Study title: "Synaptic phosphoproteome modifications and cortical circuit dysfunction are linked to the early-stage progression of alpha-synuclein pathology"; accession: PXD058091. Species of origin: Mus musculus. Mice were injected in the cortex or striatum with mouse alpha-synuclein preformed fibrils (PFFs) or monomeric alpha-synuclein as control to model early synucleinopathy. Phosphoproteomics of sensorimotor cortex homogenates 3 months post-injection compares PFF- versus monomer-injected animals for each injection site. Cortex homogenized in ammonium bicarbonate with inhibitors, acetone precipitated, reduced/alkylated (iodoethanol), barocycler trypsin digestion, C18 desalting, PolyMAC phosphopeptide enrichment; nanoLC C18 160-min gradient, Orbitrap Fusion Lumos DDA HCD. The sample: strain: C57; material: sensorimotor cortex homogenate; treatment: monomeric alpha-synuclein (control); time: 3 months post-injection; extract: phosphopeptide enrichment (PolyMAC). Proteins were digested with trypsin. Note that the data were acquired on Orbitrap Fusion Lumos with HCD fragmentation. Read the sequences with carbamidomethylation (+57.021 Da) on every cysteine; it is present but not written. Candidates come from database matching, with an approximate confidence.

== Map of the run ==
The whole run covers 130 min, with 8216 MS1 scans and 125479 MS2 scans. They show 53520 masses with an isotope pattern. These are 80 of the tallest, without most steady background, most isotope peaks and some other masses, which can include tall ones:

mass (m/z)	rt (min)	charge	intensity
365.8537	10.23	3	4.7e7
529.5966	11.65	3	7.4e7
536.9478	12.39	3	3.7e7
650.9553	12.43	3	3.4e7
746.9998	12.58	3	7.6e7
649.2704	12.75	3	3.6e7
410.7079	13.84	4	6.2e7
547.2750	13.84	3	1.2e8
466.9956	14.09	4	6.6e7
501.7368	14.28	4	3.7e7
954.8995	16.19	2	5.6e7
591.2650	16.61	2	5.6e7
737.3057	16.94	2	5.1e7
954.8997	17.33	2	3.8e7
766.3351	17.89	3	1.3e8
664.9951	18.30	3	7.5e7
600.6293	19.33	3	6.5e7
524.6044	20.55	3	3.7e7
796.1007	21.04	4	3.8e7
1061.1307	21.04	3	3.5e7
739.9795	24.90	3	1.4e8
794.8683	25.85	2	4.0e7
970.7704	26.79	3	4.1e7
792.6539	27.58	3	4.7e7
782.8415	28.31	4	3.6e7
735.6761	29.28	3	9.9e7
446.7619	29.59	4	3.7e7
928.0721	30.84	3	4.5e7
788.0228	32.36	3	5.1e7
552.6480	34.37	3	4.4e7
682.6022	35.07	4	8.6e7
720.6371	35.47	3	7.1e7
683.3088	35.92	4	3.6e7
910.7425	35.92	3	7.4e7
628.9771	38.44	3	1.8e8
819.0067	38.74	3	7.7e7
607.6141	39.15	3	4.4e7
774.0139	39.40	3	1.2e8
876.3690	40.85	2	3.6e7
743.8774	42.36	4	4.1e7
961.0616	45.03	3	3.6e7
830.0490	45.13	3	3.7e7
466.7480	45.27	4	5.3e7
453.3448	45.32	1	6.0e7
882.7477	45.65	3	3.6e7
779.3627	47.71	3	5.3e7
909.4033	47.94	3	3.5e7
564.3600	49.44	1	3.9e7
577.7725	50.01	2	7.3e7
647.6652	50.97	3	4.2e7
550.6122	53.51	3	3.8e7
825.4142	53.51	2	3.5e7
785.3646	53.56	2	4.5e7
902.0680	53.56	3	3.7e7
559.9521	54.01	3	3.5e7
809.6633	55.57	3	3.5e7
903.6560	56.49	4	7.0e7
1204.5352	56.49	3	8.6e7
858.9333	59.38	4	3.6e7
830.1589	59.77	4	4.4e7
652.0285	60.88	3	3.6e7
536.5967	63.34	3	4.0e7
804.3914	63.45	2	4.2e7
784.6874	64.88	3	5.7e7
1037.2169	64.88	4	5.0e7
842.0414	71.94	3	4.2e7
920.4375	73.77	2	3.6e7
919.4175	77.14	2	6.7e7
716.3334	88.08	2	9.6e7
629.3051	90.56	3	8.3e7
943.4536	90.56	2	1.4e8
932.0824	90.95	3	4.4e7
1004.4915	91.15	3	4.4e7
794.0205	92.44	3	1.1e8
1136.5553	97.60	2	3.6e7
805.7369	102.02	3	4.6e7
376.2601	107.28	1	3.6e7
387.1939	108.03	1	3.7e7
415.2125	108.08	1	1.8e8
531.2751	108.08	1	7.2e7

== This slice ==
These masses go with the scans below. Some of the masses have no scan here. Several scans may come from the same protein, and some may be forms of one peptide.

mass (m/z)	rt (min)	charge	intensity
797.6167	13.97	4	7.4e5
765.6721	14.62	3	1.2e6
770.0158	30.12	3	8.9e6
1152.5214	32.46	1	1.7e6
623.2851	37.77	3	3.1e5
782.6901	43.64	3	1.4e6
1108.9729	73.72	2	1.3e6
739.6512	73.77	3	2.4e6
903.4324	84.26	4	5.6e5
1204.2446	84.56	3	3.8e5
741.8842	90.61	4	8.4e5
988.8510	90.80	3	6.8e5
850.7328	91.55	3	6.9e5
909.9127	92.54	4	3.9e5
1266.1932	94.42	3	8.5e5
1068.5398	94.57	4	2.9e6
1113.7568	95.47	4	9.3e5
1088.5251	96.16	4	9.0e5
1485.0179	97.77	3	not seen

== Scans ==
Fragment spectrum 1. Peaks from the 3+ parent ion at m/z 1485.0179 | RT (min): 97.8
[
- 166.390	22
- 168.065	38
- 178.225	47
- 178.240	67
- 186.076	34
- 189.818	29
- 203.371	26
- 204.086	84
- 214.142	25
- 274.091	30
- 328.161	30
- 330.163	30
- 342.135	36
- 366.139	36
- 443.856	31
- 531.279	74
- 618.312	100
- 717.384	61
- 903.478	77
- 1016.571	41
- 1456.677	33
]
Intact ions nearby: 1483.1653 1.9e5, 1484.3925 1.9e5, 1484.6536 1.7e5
Peptide: TQEPAEPQKDELLGFTDQSFS[Phospho]PEDAES[Phospho]LSVLSVVSPDTAK isolated at M+1
Confidence: outside chance
Competing matches: TQEPAEPQKDELLGFTDQSFS[Phospho]PEDAESLS[Phospho]VLSVVSPDTAK isolated at M+1 (outside chance)
Same sequence; the site is what is uncertain.
From: Microtubule-associated protein 1A (Map1a, Q9QYR6), if the peptide is right
Ions assigned, assuming the first:
342.14: b3-NH3
531.28: y5
618.31: y6
717.38: y7
903.48: y9
1016.57: y10

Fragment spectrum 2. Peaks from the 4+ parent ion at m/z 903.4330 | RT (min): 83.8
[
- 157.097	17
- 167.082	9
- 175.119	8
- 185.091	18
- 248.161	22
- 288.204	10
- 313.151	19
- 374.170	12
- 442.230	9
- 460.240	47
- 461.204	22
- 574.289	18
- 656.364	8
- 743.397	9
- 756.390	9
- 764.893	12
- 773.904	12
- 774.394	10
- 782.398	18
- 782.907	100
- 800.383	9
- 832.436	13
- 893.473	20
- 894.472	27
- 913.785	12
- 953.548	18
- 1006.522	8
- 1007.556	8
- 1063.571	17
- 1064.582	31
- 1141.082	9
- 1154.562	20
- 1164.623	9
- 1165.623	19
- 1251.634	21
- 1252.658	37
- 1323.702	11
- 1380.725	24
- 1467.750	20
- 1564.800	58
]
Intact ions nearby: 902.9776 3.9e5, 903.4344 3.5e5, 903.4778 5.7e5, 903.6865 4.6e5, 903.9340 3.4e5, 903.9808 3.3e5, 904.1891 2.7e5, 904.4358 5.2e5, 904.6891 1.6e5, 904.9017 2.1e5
Peptide: SPFEIISPPAS[Phospho]PPEMTGQRVPSAPGQESPVPDTK
Confidence: uncertain
Competing matches: SPFEIIS[Phospho]PPASPPEMTGQRVPSAPGQESPVPDTK (outside chance); SPFEIISPPASPPEMTGQRVPS[Phospho]APGQESPVPDTK (outside chance); SPFEIISPPASPPEMT[Phospho]GQRVPSAPGQESPVPDTK (outside chance)
Same sequence; the site is what is uncertain.
From: Microtubule-associated protein 1A (Map1a, Q9QYR6)
Ions assigned, assuming the first:
157.10: a2
167.08: b2-H2O
185.09: b2
248.16: y2
313.15: SAPG internal
374.17: PFE internal
442.23: y4-H2O
460.24: y4
461.20: b4
574.29: b5
656.36: y6
743.40: y7
756.39: b7-H2O
774.39: b7
1154.56: y11

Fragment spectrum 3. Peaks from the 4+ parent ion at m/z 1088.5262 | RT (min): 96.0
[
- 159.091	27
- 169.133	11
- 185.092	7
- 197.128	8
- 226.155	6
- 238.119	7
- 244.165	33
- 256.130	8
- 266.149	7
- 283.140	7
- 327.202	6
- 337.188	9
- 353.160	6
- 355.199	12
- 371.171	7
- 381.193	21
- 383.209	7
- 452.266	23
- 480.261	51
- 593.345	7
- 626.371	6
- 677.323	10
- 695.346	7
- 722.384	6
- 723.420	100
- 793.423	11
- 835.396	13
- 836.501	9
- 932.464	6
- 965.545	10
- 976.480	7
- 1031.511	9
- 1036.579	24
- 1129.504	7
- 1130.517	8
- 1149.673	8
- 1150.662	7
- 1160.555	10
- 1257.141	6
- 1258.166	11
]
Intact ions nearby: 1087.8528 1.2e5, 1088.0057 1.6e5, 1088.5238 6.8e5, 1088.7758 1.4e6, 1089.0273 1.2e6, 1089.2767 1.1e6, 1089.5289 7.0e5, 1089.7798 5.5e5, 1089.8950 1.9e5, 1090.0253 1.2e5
Peptide: VPSAPGQES[Phospho]PVPDTKSTPPTRNEPTT[Phospho]PSWLAEIPPWVPK
Confidence: outside chance
Competing matches: VPSAPGQES[Phospho]PVPDTKST[Phospho]PPTRNEPTTPSWLAEIPPWVPK (outside chance); VPSAPGQES[Phospho]PVPDTKSTPPTRNEPTTPS[Phospho]WLAEIPPWVPK (outside chance); VPSAPGQESPVPDTKST[Phospho]PPTRNEPTT[Phospho]PSWLAEIPPWVPK (outside chance)
Same sequence; the site is what is uncertain.
From: Microtubule-associated protein 1A (Map1a, Q9QYR6), if the peptide is right
Ions assigned, assuming the first:
159.09: imm. W
169.13: a2
185.09: PS internal
197.13: b2
226.16: y2-H2O
238.12: PSA-H2O internal
244.17: y2
256.13: PSA internal
266.15: b3-H2O
283.14: PGQ internal
327.20: a4
337.19: b4-H2O
353.16: PSW-H2O internal
355.20: b4
371.17: PSW internal
381.19: PPW internal
383.21: PWV internal
480.26: PPWV internal
626.37: y5
695.35: PPTRNE internal
723.42: y6
835.40: b9-H3PO4
836.50: y7
932.46: b10-H3PO4
965.55: y8
1031.51: b11-H3PO4
1036.58: y9
1129.50: b11
1130.52: b11 isotope
1149.67: y10

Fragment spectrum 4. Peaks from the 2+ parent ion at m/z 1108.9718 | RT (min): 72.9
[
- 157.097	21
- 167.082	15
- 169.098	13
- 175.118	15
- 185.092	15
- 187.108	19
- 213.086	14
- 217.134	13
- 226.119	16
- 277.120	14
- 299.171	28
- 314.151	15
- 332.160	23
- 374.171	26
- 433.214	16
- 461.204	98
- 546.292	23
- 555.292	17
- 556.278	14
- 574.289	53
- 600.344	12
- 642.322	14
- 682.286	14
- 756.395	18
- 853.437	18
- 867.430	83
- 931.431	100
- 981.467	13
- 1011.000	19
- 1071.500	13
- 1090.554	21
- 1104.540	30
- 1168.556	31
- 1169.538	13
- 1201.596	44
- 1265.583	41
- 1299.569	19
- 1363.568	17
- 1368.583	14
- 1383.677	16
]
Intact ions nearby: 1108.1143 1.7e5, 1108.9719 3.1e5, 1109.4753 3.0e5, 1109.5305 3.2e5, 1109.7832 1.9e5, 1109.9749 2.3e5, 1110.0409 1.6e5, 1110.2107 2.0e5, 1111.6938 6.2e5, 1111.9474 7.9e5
Peptide: SPFEIIS[Phospho]PPAS[Phospho]PPEM[Oxidation]TGQR
Confidence: secure
From: Microtubule-associated protein 1A (Map1a, Q9QYR6)
Ions assigned:
157.10: a2
167.08: b2-H2O
169.10: PA internal
175.12: y1
185.09: b2
277.12: FE internal
314.15: b3-H2O
332.16: b3
374.17: PFE internal
461.20: b4
546.29: a5
556.28: b5-H2O
574.29: b5
682.29: y12++
756.40: b7-H3PO4
853.44: b8-H3PO4
867.43: y8-CH4SO
931.43: y8
1071.50: y10-H3PO4
1168.56: y11-H3PO4
1265.58: y12-H3PO4
1299.57: y12-CH4SO
1363.57: y12

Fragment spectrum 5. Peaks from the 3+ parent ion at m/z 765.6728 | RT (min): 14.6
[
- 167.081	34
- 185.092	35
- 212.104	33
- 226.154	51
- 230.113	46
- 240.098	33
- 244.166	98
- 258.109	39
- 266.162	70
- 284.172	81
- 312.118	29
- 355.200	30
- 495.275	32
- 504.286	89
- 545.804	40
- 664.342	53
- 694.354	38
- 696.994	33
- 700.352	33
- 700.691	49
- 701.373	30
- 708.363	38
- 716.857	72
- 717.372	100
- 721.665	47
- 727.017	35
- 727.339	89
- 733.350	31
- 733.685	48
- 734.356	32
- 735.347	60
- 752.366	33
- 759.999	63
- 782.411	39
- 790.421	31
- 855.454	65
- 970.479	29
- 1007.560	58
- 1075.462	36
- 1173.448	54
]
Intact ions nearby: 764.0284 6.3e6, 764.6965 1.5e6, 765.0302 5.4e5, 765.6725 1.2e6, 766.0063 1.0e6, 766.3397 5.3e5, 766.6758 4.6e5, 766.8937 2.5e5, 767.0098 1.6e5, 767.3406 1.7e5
Peptide: QEATPRS[Phospho]PCT[Phospho]PKEQQLHK
Confidence: uncertain
Competing matches: QEAT[Phospho]PRSPCT[Phospho]PKEQQLHK (outside chance)
Same sequence; the site is what is uncertain.
From: Microtubule-associated protein 1A (Map1a, Q9QYR6)
Ions assigned, assuming the first:
230.11: a2
240.10: b2-H2O
258.11: b2
266.16: y2-H2O
284.17: y2
312.12: b3-NH3
355.20: PKE internal
495.28: y8-H2O++
504.29: y8++
545.80: y9-H3PO4++
752.37: b7-H3PO4
760.00: precursor-NH3+++
782.41: y6
1007.56: y8
1075.46: y17-NH3++

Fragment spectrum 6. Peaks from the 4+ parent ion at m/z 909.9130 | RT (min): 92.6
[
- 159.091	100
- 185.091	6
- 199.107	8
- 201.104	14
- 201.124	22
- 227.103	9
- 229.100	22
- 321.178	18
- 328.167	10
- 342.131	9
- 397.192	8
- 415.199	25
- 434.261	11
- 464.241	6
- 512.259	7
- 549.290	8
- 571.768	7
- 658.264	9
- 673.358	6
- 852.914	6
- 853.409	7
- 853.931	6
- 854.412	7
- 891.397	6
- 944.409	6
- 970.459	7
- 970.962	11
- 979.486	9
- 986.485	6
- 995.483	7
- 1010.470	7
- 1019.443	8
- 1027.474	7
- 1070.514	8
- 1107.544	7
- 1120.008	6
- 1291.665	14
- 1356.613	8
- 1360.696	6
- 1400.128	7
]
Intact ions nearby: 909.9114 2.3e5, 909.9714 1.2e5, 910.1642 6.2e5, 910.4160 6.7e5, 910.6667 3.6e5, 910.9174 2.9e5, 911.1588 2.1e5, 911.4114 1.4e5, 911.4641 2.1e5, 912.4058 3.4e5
Peptide: DLWPMVSPEDTQSLSFSEES[Phospho]PSKETSLDISSK
Confidence: favoured
Competing matches: DLWPMVSPEDTQSLSFS[Phospho]EESPSKETSLDISSK (outside chance)
Same sequence; the site is what is uncertain.
From: Microtubule-associated protein 1A (Map1a, Q9QYR6)
Ions assigned, assuming the first:
159.09: imm. W
185.09: SP internal
199.11: PE-CO internal
201.10: PM-CO internal
201.12: a2
227.10: PE internal
229.10: PM internal
321.18: y3
328.17: PMV internal
342.13: PED internal
397.19: b3-H2O
415.20: b3
434.26: y4
512.26: b4
549.29: y5
658.26: PEDTQS internal
853.41: y16-H3PO4++
970.46: y18-H3PO4++
970.96: y18-H3PO4++ isotope
979.49: y9
1019.44: y18++
1070.51: y20-H3PO4++
1291.67: y12
1360.70: y13-H3PO4

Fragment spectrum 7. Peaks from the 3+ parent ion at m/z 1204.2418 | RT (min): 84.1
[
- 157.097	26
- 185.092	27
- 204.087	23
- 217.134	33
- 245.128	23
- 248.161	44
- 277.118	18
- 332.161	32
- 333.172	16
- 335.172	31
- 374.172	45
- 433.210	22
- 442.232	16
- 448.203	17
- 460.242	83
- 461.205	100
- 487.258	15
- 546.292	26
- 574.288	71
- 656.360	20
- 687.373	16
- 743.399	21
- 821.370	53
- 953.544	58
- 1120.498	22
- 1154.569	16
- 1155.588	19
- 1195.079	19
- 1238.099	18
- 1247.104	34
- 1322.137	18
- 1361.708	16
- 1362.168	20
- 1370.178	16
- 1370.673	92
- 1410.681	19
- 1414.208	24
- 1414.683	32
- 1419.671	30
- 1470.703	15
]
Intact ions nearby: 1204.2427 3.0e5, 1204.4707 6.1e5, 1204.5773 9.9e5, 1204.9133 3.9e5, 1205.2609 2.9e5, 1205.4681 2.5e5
Compared with scan 4, this peptide measures about 1393.77 Da heavier. Shared peaks include that scan's b2, b3, b4 and b5.
Peptide: SPFEIISPPAS[Phospho]PPEMTGQRVPSAPGQESPVPDTK
Confidence: uncertain
Competing matches: SPFEIISPPASPPEMTGQRVPS[Phospho]APGQESPVPDTK (outside chance); SPFEIISPPASPPEMT[Phospho]GQRVPSAPGQESPVPDTK (outside chance)
Same sequence; the site is what is uncertain.
From: Microtubule-associated protein 1A (Map1a, Q9QYR6)
Ions assigned, assuming the first:
157.10: a2
185.09: b2
248.16: y2
332.16: b3
374.17: PFE internal
433.21: a4
442.23: y4-H2O
460.24: y4
461.21: b4
487.26: PFEI internal
546.29: a5
574.29: b5
656.36: y6
687.37: b6
743.40: y7
1154.57: y11
1370.18: y27-H3PO4++

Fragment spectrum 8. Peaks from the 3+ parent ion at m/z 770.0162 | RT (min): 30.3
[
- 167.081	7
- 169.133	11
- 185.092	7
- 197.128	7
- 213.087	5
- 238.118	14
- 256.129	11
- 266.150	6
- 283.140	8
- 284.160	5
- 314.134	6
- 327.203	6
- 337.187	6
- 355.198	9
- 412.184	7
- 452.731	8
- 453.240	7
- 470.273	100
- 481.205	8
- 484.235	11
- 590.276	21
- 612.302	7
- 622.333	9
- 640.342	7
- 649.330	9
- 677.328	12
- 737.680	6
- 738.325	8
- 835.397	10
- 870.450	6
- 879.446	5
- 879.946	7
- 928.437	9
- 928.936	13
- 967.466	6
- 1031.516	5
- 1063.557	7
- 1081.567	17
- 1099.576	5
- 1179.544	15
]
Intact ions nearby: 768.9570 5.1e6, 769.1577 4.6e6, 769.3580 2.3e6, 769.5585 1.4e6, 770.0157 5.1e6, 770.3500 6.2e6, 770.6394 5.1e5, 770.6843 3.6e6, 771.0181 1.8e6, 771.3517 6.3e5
Peptide: VPSAPGQES[Phospho]PVPDTKST[Phospho]PPTR
Confidence: uncertain
Competing matches: VPSAPGQES[Phospho]PVPDTKS[Phospho]TPPTR (uncertain)
Same sequence; the site is what is uncertain.
From: Microtubule-associated protein 1A (Map1a, Q9QYR6)
Ions assigned, assuming the first:
167.08: PS-H2O internal
169.13: a2
185.09: PS internal
197.13: b2
213.09: PD internal
238.12: PSA-H2O internal
256.13: PSA internal
266.15: b3-H2O
283.14: PGQ internal
284.16: b3
314.13: PDT internal
327.20: a4
337.19: b4-H2O
355.20: b4
412.18: PGQE internal
470.27: y4
484.24: y8++
590.28: y10++
640.34: y6-H3PO4
738.33: y6
835.40: b9-H3PO4
928.44: y17-H3PO4++
928.94: y17-H3PO4++ isotope
967.47: y8
1031.52: b11-H3PO4
1081.57: y10-H3PO4
1179.54: y10

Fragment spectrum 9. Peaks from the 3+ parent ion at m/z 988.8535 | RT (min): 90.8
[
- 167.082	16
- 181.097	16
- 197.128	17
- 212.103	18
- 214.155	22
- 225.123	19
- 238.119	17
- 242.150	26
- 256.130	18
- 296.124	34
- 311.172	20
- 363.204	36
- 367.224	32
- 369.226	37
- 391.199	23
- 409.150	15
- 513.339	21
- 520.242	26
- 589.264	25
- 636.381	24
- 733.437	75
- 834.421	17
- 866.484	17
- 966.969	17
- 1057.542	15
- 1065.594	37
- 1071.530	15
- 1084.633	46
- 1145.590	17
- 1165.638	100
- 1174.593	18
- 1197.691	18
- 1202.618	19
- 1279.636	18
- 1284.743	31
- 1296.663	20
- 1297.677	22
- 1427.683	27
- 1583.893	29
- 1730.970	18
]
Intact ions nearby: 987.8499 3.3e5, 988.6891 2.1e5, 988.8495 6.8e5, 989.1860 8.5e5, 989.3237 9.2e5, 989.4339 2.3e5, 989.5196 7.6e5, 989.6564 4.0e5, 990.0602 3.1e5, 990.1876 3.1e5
Peptide: QLS[Phospho]PESLGTLQFGELSLGKEEKGPLVK
Confidence: probable
From: Microtubule-associated protein 1A (Map1a, Q9QYR6)
Ions assigned:
214.16: a2
225.12: b2-NH3
242.15: b2
311.17: b3-H3PO4
409.15: b3
513.34: y5
1065.59: y20++
1084.63: y10
1165.64: y22++
1284.74: y12
1583.89: y15
1730.97: y16

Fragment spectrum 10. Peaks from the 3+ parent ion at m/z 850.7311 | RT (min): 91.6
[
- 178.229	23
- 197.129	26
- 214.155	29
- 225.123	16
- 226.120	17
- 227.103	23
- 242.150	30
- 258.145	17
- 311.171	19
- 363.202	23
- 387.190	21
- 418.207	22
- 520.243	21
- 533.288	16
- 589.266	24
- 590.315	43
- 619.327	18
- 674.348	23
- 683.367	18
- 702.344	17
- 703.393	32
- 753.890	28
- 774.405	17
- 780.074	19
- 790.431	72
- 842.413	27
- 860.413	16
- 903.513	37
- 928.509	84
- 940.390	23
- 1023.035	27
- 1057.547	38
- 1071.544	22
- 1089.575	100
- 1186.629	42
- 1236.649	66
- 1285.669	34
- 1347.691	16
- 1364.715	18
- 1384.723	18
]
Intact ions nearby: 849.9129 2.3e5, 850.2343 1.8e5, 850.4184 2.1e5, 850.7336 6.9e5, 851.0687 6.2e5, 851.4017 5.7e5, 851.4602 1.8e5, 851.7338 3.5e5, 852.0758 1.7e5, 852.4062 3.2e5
Peptide: QLS[Phospho]PES[Phospho]LGTLQFGELSLGKEEK
Confidence: favoured
Competing matches: QLS[Phospho]PESLGT[Phospho]LQFGELSLGKEEK (outside chance)
Same sequence; the site is what is uncertain.
From: Microtubule-associated protein 1A (Map1a, Q9QYR6)
Ions assigned, assuming the first:
214.16: a2
225.12: b2-NH3
227.10: PE internal
242.15: b2
258.15: y2-H2O
311.17: b3-H3PO4
387.19: y3-H2O
533.29: y4
590.32: y5
674.35: y12-NH3++
703.39: y6
790.43: y7
903.51: y8
1089.58: y10
1236.65: y11
1347.69: y12-NH3
1364.72: y12
Further peaks fit a co-eluting peptide: AVFVDLEPTVIDEVR (2+), giving b7 774.41, y8 928.51, y9 1057.55, y11 1285.67, y12 1384.72

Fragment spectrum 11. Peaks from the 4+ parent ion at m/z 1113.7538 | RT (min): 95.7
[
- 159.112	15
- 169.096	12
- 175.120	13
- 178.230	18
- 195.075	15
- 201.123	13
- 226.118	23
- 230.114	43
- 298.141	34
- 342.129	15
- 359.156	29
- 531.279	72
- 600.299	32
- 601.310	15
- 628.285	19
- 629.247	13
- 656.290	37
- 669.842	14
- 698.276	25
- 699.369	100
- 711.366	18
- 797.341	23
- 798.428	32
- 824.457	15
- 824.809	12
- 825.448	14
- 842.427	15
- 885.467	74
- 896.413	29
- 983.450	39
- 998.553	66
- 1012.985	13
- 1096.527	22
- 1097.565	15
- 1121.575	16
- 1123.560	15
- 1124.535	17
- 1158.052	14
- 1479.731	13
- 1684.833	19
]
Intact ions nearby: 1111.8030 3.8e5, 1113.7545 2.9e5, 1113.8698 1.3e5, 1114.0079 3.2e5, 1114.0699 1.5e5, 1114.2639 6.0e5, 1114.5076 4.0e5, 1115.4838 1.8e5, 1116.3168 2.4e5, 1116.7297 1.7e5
Peptide: TQEPAEPQKDELLGFTDQSFS[Phospho]PEDAESLSVLSVVS[Phospho]PDTAK
Confidence: uncertain
Competing matches: TQEPAEPQKDELLGFTDQS[Phospho]FSPEDAESLSVLSVVS[Phospho]PDTAK (outside chance); TQEPAEPQKDELLGFTDQSFSPEDAES[Phospho]LSVLSVVS[Phospho]PDTAK (outside chance); TQEPAEPQKDELLGFT[Phospho]DQSFSPEDAESLSVLSVVS[Phospho]PDTAK (outside chance)
Same sequence; the site is what is uncertain.
From: Microtubule-associated protein 1A (Map1a, Q9QYR6)
Ions assigned, assuming the first:
169.10: PA internal
201.12: y2-NH3
226.12: PQ internal
230.11: b2
298.14: EPA internal
342.13: b3-NH3
359.16: b3
531.28: y5
600.30: y6-H3PO4
656.29: b6
698.28: y6
699.37: y7-H3PO4
711.37: PQKDEL internal
797.34: y7
798.43: y8-H3PO4
885.47: y9-H3PO4
896.41: y8
983.45: y9
998.55: y10-H3PO4
1096.53: y10
1124.54: b10
1479.73: b13

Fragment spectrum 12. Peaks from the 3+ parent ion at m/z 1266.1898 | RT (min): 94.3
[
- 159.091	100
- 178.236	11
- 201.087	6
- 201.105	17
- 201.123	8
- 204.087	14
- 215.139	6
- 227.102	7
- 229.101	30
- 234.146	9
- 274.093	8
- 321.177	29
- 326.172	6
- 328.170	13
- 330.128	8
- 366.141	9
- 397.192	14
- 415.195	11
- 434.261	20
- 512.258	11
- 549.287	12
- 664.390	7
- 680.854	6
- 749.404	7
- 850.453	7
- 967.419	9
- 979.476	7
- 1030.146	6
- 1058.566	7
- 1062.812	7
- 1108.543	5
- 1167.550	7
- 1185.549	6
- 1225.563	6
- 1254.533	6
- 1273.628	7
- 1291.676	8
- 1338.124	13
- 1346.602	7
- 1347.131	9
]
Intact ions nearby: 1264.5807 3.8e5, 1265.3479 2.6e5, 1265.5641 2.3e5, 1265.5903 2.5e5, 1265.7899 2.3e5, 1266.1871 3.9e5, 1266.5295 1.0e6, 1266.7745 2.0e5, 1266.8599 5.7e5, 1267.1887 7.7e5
Peptide: DLWPMVS[Phospho]PEDTQS[Phospho]LSFSEES[Phospho]PSKETSLDISSK
Confidence: uncertain
Competing matches: DLWPMVS[Phospho]PEDT[Phospho]QSLSFSEES[Phospho]PSKETSLDISSK (outside chance)
Same sequence; the site is what is uncertain.
From: Microtubule-associated protein 1A (Map1a, Q9QYR6), if the peptide is right
Ions assigned, assuming the first:
159.09: imm. W
201.11: PM-CO internal
201.12: a2
227.10: PE internal
229.10: PM internal
234.15: y2
321.18: y3
328.17: PMV internal
397.19: b3-H2O
415.20: b3
434.26: y4
549.29: y5
680.85: y13-H3PO4++
749.40: y7
850.45: y8
967.42: y17-NH3++
1291.68: y12

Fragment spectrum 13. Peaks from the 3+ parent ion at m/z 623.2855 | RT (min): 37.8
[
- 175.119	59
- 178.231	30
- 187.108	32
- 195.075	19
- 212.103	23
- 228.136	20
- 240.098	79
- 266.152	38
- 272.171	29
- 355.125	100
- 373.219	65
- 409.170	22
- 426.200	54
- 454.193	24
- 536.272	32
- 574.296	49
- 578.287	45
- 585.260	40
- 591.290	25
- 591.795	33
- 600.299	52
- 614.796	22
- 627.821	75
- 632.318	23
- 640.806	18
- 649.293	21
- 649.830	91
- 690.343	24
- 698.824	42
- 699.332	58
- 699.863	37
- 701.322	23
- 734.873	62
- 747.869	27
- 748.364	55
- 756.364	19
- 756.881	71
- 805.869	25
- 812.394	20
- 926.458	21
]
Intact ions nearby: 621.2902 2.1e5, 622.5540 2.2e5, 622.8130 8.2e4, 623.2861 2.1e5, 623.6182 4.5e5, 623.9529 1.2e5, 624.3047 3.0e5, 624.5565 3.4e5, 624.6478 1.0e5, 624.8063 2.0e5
Peptide: EQDVVQGWRETS[Phospho]PTR
Confidence: probable
Competing matches: EQDVVQGWRET[Phospho]SPTR (outside chance)
Same sequence; the site is what is uncertain.
From: Microtubule-associated protein 1A (Map1a, Q9QYR6)
Ions assigned, assuming the first:
175.12: y1
228.14: VQ internal
240.10: b2-H2O
355.13: b3-H2O
373.22: y3
454.19: b4-H2O
536.27: y9-H3PO4++
585.26: y9++
600.30: y10-H3PO4++
649.29: y10++
649.83: y11-H3PO4++
698.82: y11++
699.33: b6
748.36: y12++
756.36: b7
756.88: y13-H3PO4++
805.87: y13++

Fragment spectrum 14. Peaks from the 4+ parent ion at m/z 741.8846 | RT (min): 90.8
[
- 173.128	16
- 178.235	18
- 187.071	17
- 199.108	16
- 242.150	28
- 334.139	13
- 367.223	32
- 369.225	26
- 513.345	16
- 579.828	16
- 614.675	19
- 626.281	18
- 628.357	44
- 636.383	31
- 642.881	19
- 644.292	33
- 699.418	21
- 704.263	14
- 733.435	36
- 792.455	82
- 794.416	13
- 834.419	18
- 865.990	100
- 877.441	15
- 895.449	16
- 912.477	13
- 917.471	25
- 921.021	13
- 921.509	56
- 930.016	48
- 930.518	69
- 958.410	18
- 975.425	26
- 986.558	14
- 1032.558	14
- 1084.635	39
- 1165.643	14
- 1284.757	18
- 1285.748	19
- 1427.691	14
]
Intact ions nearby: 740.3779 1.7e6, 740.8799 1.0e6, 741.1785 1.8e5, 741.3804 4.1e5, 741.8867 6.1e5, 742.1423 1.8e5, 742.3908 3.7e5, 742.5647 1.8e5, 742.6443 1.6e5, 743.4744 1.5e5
The same neutral mass as scan 9, at another charge and at about the same time. Recurring here: that scan's b2, y5, y10, y12 and y22++.
Peptide: QLS[Phospho]PESLGTLQFGELSLGKEEKGPLVK
Confidence: favoured
Competing matches: QLSPES[Phospho]LGTLQFGELSLGKEEKGPLVK (outside chance)
Same sequence; the site is what is uncertain.
From: Microtubule-associated protein 1A (Map1a, Q9QYR6)
Ions assigned, assuming the first:
187.07: GE internal
242.15: b2
334.14: FGE internal
513.35: y5
642.88: y12++
699.42: y13++
704.26: b6-H2O
792.46: y15++
794.42: b8-H3PO4
865.99: y16++
895.45: b9-H3PO4
921.02: y17-H2O++
921.51: y17-NH3++
930.02: y17++
930.52: y17++ isotope
975.43: b9-H2O
986.56: y18++
1084.64: y10
1165.64: y22++
1284.76: y12

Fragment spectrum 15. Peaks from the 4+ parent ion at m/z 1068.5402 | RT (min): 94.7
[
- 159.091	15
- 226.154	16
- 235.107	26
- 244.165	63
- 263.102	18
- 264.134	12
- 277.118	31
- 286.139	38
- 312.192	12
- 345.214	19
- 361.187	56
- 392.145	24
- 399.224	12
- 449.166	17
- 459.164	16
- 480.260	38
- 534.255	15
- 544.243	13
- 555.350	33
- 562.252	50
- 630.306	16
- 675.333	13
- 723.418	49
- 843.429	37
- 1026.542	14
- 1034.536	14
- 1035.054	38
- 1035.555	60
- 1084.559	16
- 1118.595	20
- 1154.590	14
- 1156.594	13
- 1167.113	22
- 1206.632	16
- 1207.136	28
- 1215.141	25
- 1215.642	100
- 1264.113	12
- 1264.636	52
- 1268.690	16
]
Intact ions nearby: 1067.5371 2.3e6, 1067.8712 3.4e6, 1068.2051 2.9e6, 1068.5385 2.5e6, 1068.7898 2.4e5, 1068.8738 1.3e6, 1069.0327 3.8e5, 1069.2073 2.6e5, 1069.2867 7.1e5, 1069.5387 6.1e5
Peptide: VPSAPGQES[Phospho]PVPDTKSTPPTRNEPTTPSWLAEIPPWVPK
Confidence: outside chance
Competing matches: VPSAPGQESPVPDTKST[Phospho]PPTRNEPTTPSWLAEIPPWVPK (outside chance); VPSAPGQESPVPDTKSTPPTRNEPTT[Phospho]PSWLAEIPPWVPK (outside chance)
Same sequence; the site is what is uncertain.
From: Microtubule-associated protein 1A (Map1a, Q9QYR6), if the peptide is right
Ions assigned, assuming the first:
159.09: imm. W
226.15: y2-H2O
244.17: y2
723.42: y6

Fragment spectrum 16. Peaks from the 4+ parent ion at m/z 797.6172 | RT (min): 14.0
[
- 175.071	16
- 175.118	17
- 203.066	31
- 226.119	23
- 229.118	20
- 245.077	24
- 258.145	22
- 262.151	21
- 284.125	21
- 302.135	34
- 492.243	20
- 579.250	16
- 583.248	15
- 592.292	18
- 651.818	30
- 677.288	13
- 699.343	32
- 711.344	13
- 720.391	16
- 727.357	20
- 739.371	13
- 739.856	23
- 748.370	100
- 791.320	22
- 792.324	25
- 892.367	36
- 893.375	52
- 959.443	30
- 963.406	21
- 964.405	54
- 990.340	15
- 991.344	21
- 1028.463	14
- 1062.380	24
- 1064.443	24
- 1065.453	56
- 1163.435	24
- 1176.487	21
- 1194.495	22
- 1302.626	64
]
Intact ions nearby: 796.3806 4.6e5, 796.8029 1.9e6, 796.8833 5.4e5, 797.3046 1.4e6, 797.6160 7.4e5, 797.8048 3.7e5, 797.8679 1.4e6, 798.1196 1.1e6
Peptide: DSVM[Oxidation]HQKDEALDEENKPGGQQDKTSEQK
Confidence: probable
From: Microtubule-associated protein 1A (Map1a, Q9QYR6)
Ions assigned:
175.07: a2
203.07: b2
258.15: y2-NH3
284.13: b3-H2O
302.14: b3
579.25: b10++
583.25: PGGQQD internal
592.29: y5
651.82: y12++
720.39: y6
959.44: y17++
1302.63: y12

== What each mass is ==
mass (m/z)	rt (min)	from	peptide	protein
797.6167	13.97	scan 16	DSVM[Oxidation]HQKDEALDEENKPGGQQDKTSEQK	Map1a
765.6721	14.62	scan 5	QEATPRS[Phospho]PCT[Phospho]PKEQQLHK (site uncertain)	Map1a
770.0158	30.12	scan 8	VPSAPGQES[Phospho]PVPDTKST[Phospho]PPTR (site uncertain)	Map1a
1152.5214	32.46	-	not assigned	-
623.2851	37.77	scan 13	EQDVVQGWRETS[Phospho]PTR (site uncertain)	Map1a
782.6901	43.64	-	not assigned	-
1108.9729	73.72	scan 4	SPFEIIS[Phospho]PPAS[Phospho]PPEM[Oxidation]TGQR	Map1a
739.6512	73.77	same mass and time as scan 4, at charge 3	SPFEIIS[Phospho]PPAS[Phospho]PPEM[Oxidation]TGQR	Map1a
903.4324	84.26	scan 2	SPFEIISPPAS[Phospho]PPEMTGQRVPSAPGQESPVPDTK (site uncertain)	Map1a
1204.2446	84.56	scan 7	SPFEIISPPAS[Phospho]PPEMTGQRVPSAPGQESPVPDTK (site uncertain)	Map1a
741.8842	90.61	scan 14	QLS[Phospho]PESLGTLQFGELSLGKEEKGPLVK (site uncertain)	Map1a
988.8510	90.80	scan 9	QLS[Phospho]PESLGTLQFGELSLGKEEKGPLVK	Map1a
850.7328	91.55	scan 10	QLS[Phospho]PES[Phospho]LGTLQFGELSLGKEEK (site uncertain)	Map1a
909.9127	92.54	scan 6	DLWPMVSPEDTQSLSFSEES[Phospho]PSKETSLDISSK (site uncertain)	Map1a
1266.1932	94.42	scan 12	DLWPMVS[Phospho]PEDTQS[Phospho]LSFSEES[Phospho]PSKETSLDISSK (only a guess)	Map1a, if the peptide is right
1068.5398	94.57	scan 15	VPSAPGQES[Phospho]PVPDTKSTPPTRNEPTTPSWLAEIPPWVPK (only a guess)	Map1a, if the peptide is right
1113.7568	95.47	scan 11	TQEPAEPQKDELLGFTDQSFS[Phospho]PEDAESLSVLSVVS[Phospho]PDTAK (site uncertain)	Map1a
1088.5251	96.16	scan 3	VPSAPGQES[Phospho]PVPDTKSTPPTRNEPTT[Phospho]PSWLAEIPPWVPK (only a guess)	Map1a, if the peptide is right
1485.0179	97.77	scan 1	TQEPAEPQKDELLGFTDQSFS[Phospho]PEDAES[Phospho]LSVLSVVSPDTAK isolated at M+1 (only a guess)	Map1a, if the peptide is right

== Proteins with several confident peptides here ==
- Scans 2, 4, 5, 6, 7, 8, 9, 10, 11, 13, 14 and 16: 10 peptides of Microtubule-associated protein 1A (Map1a, Q9QYR6). These scans cover residues 1113-1229, 1369-1396, 1623-1637 and 1762-1801 of its 2776 residues. Scans 1, 3, 12 and 15 may belong here too.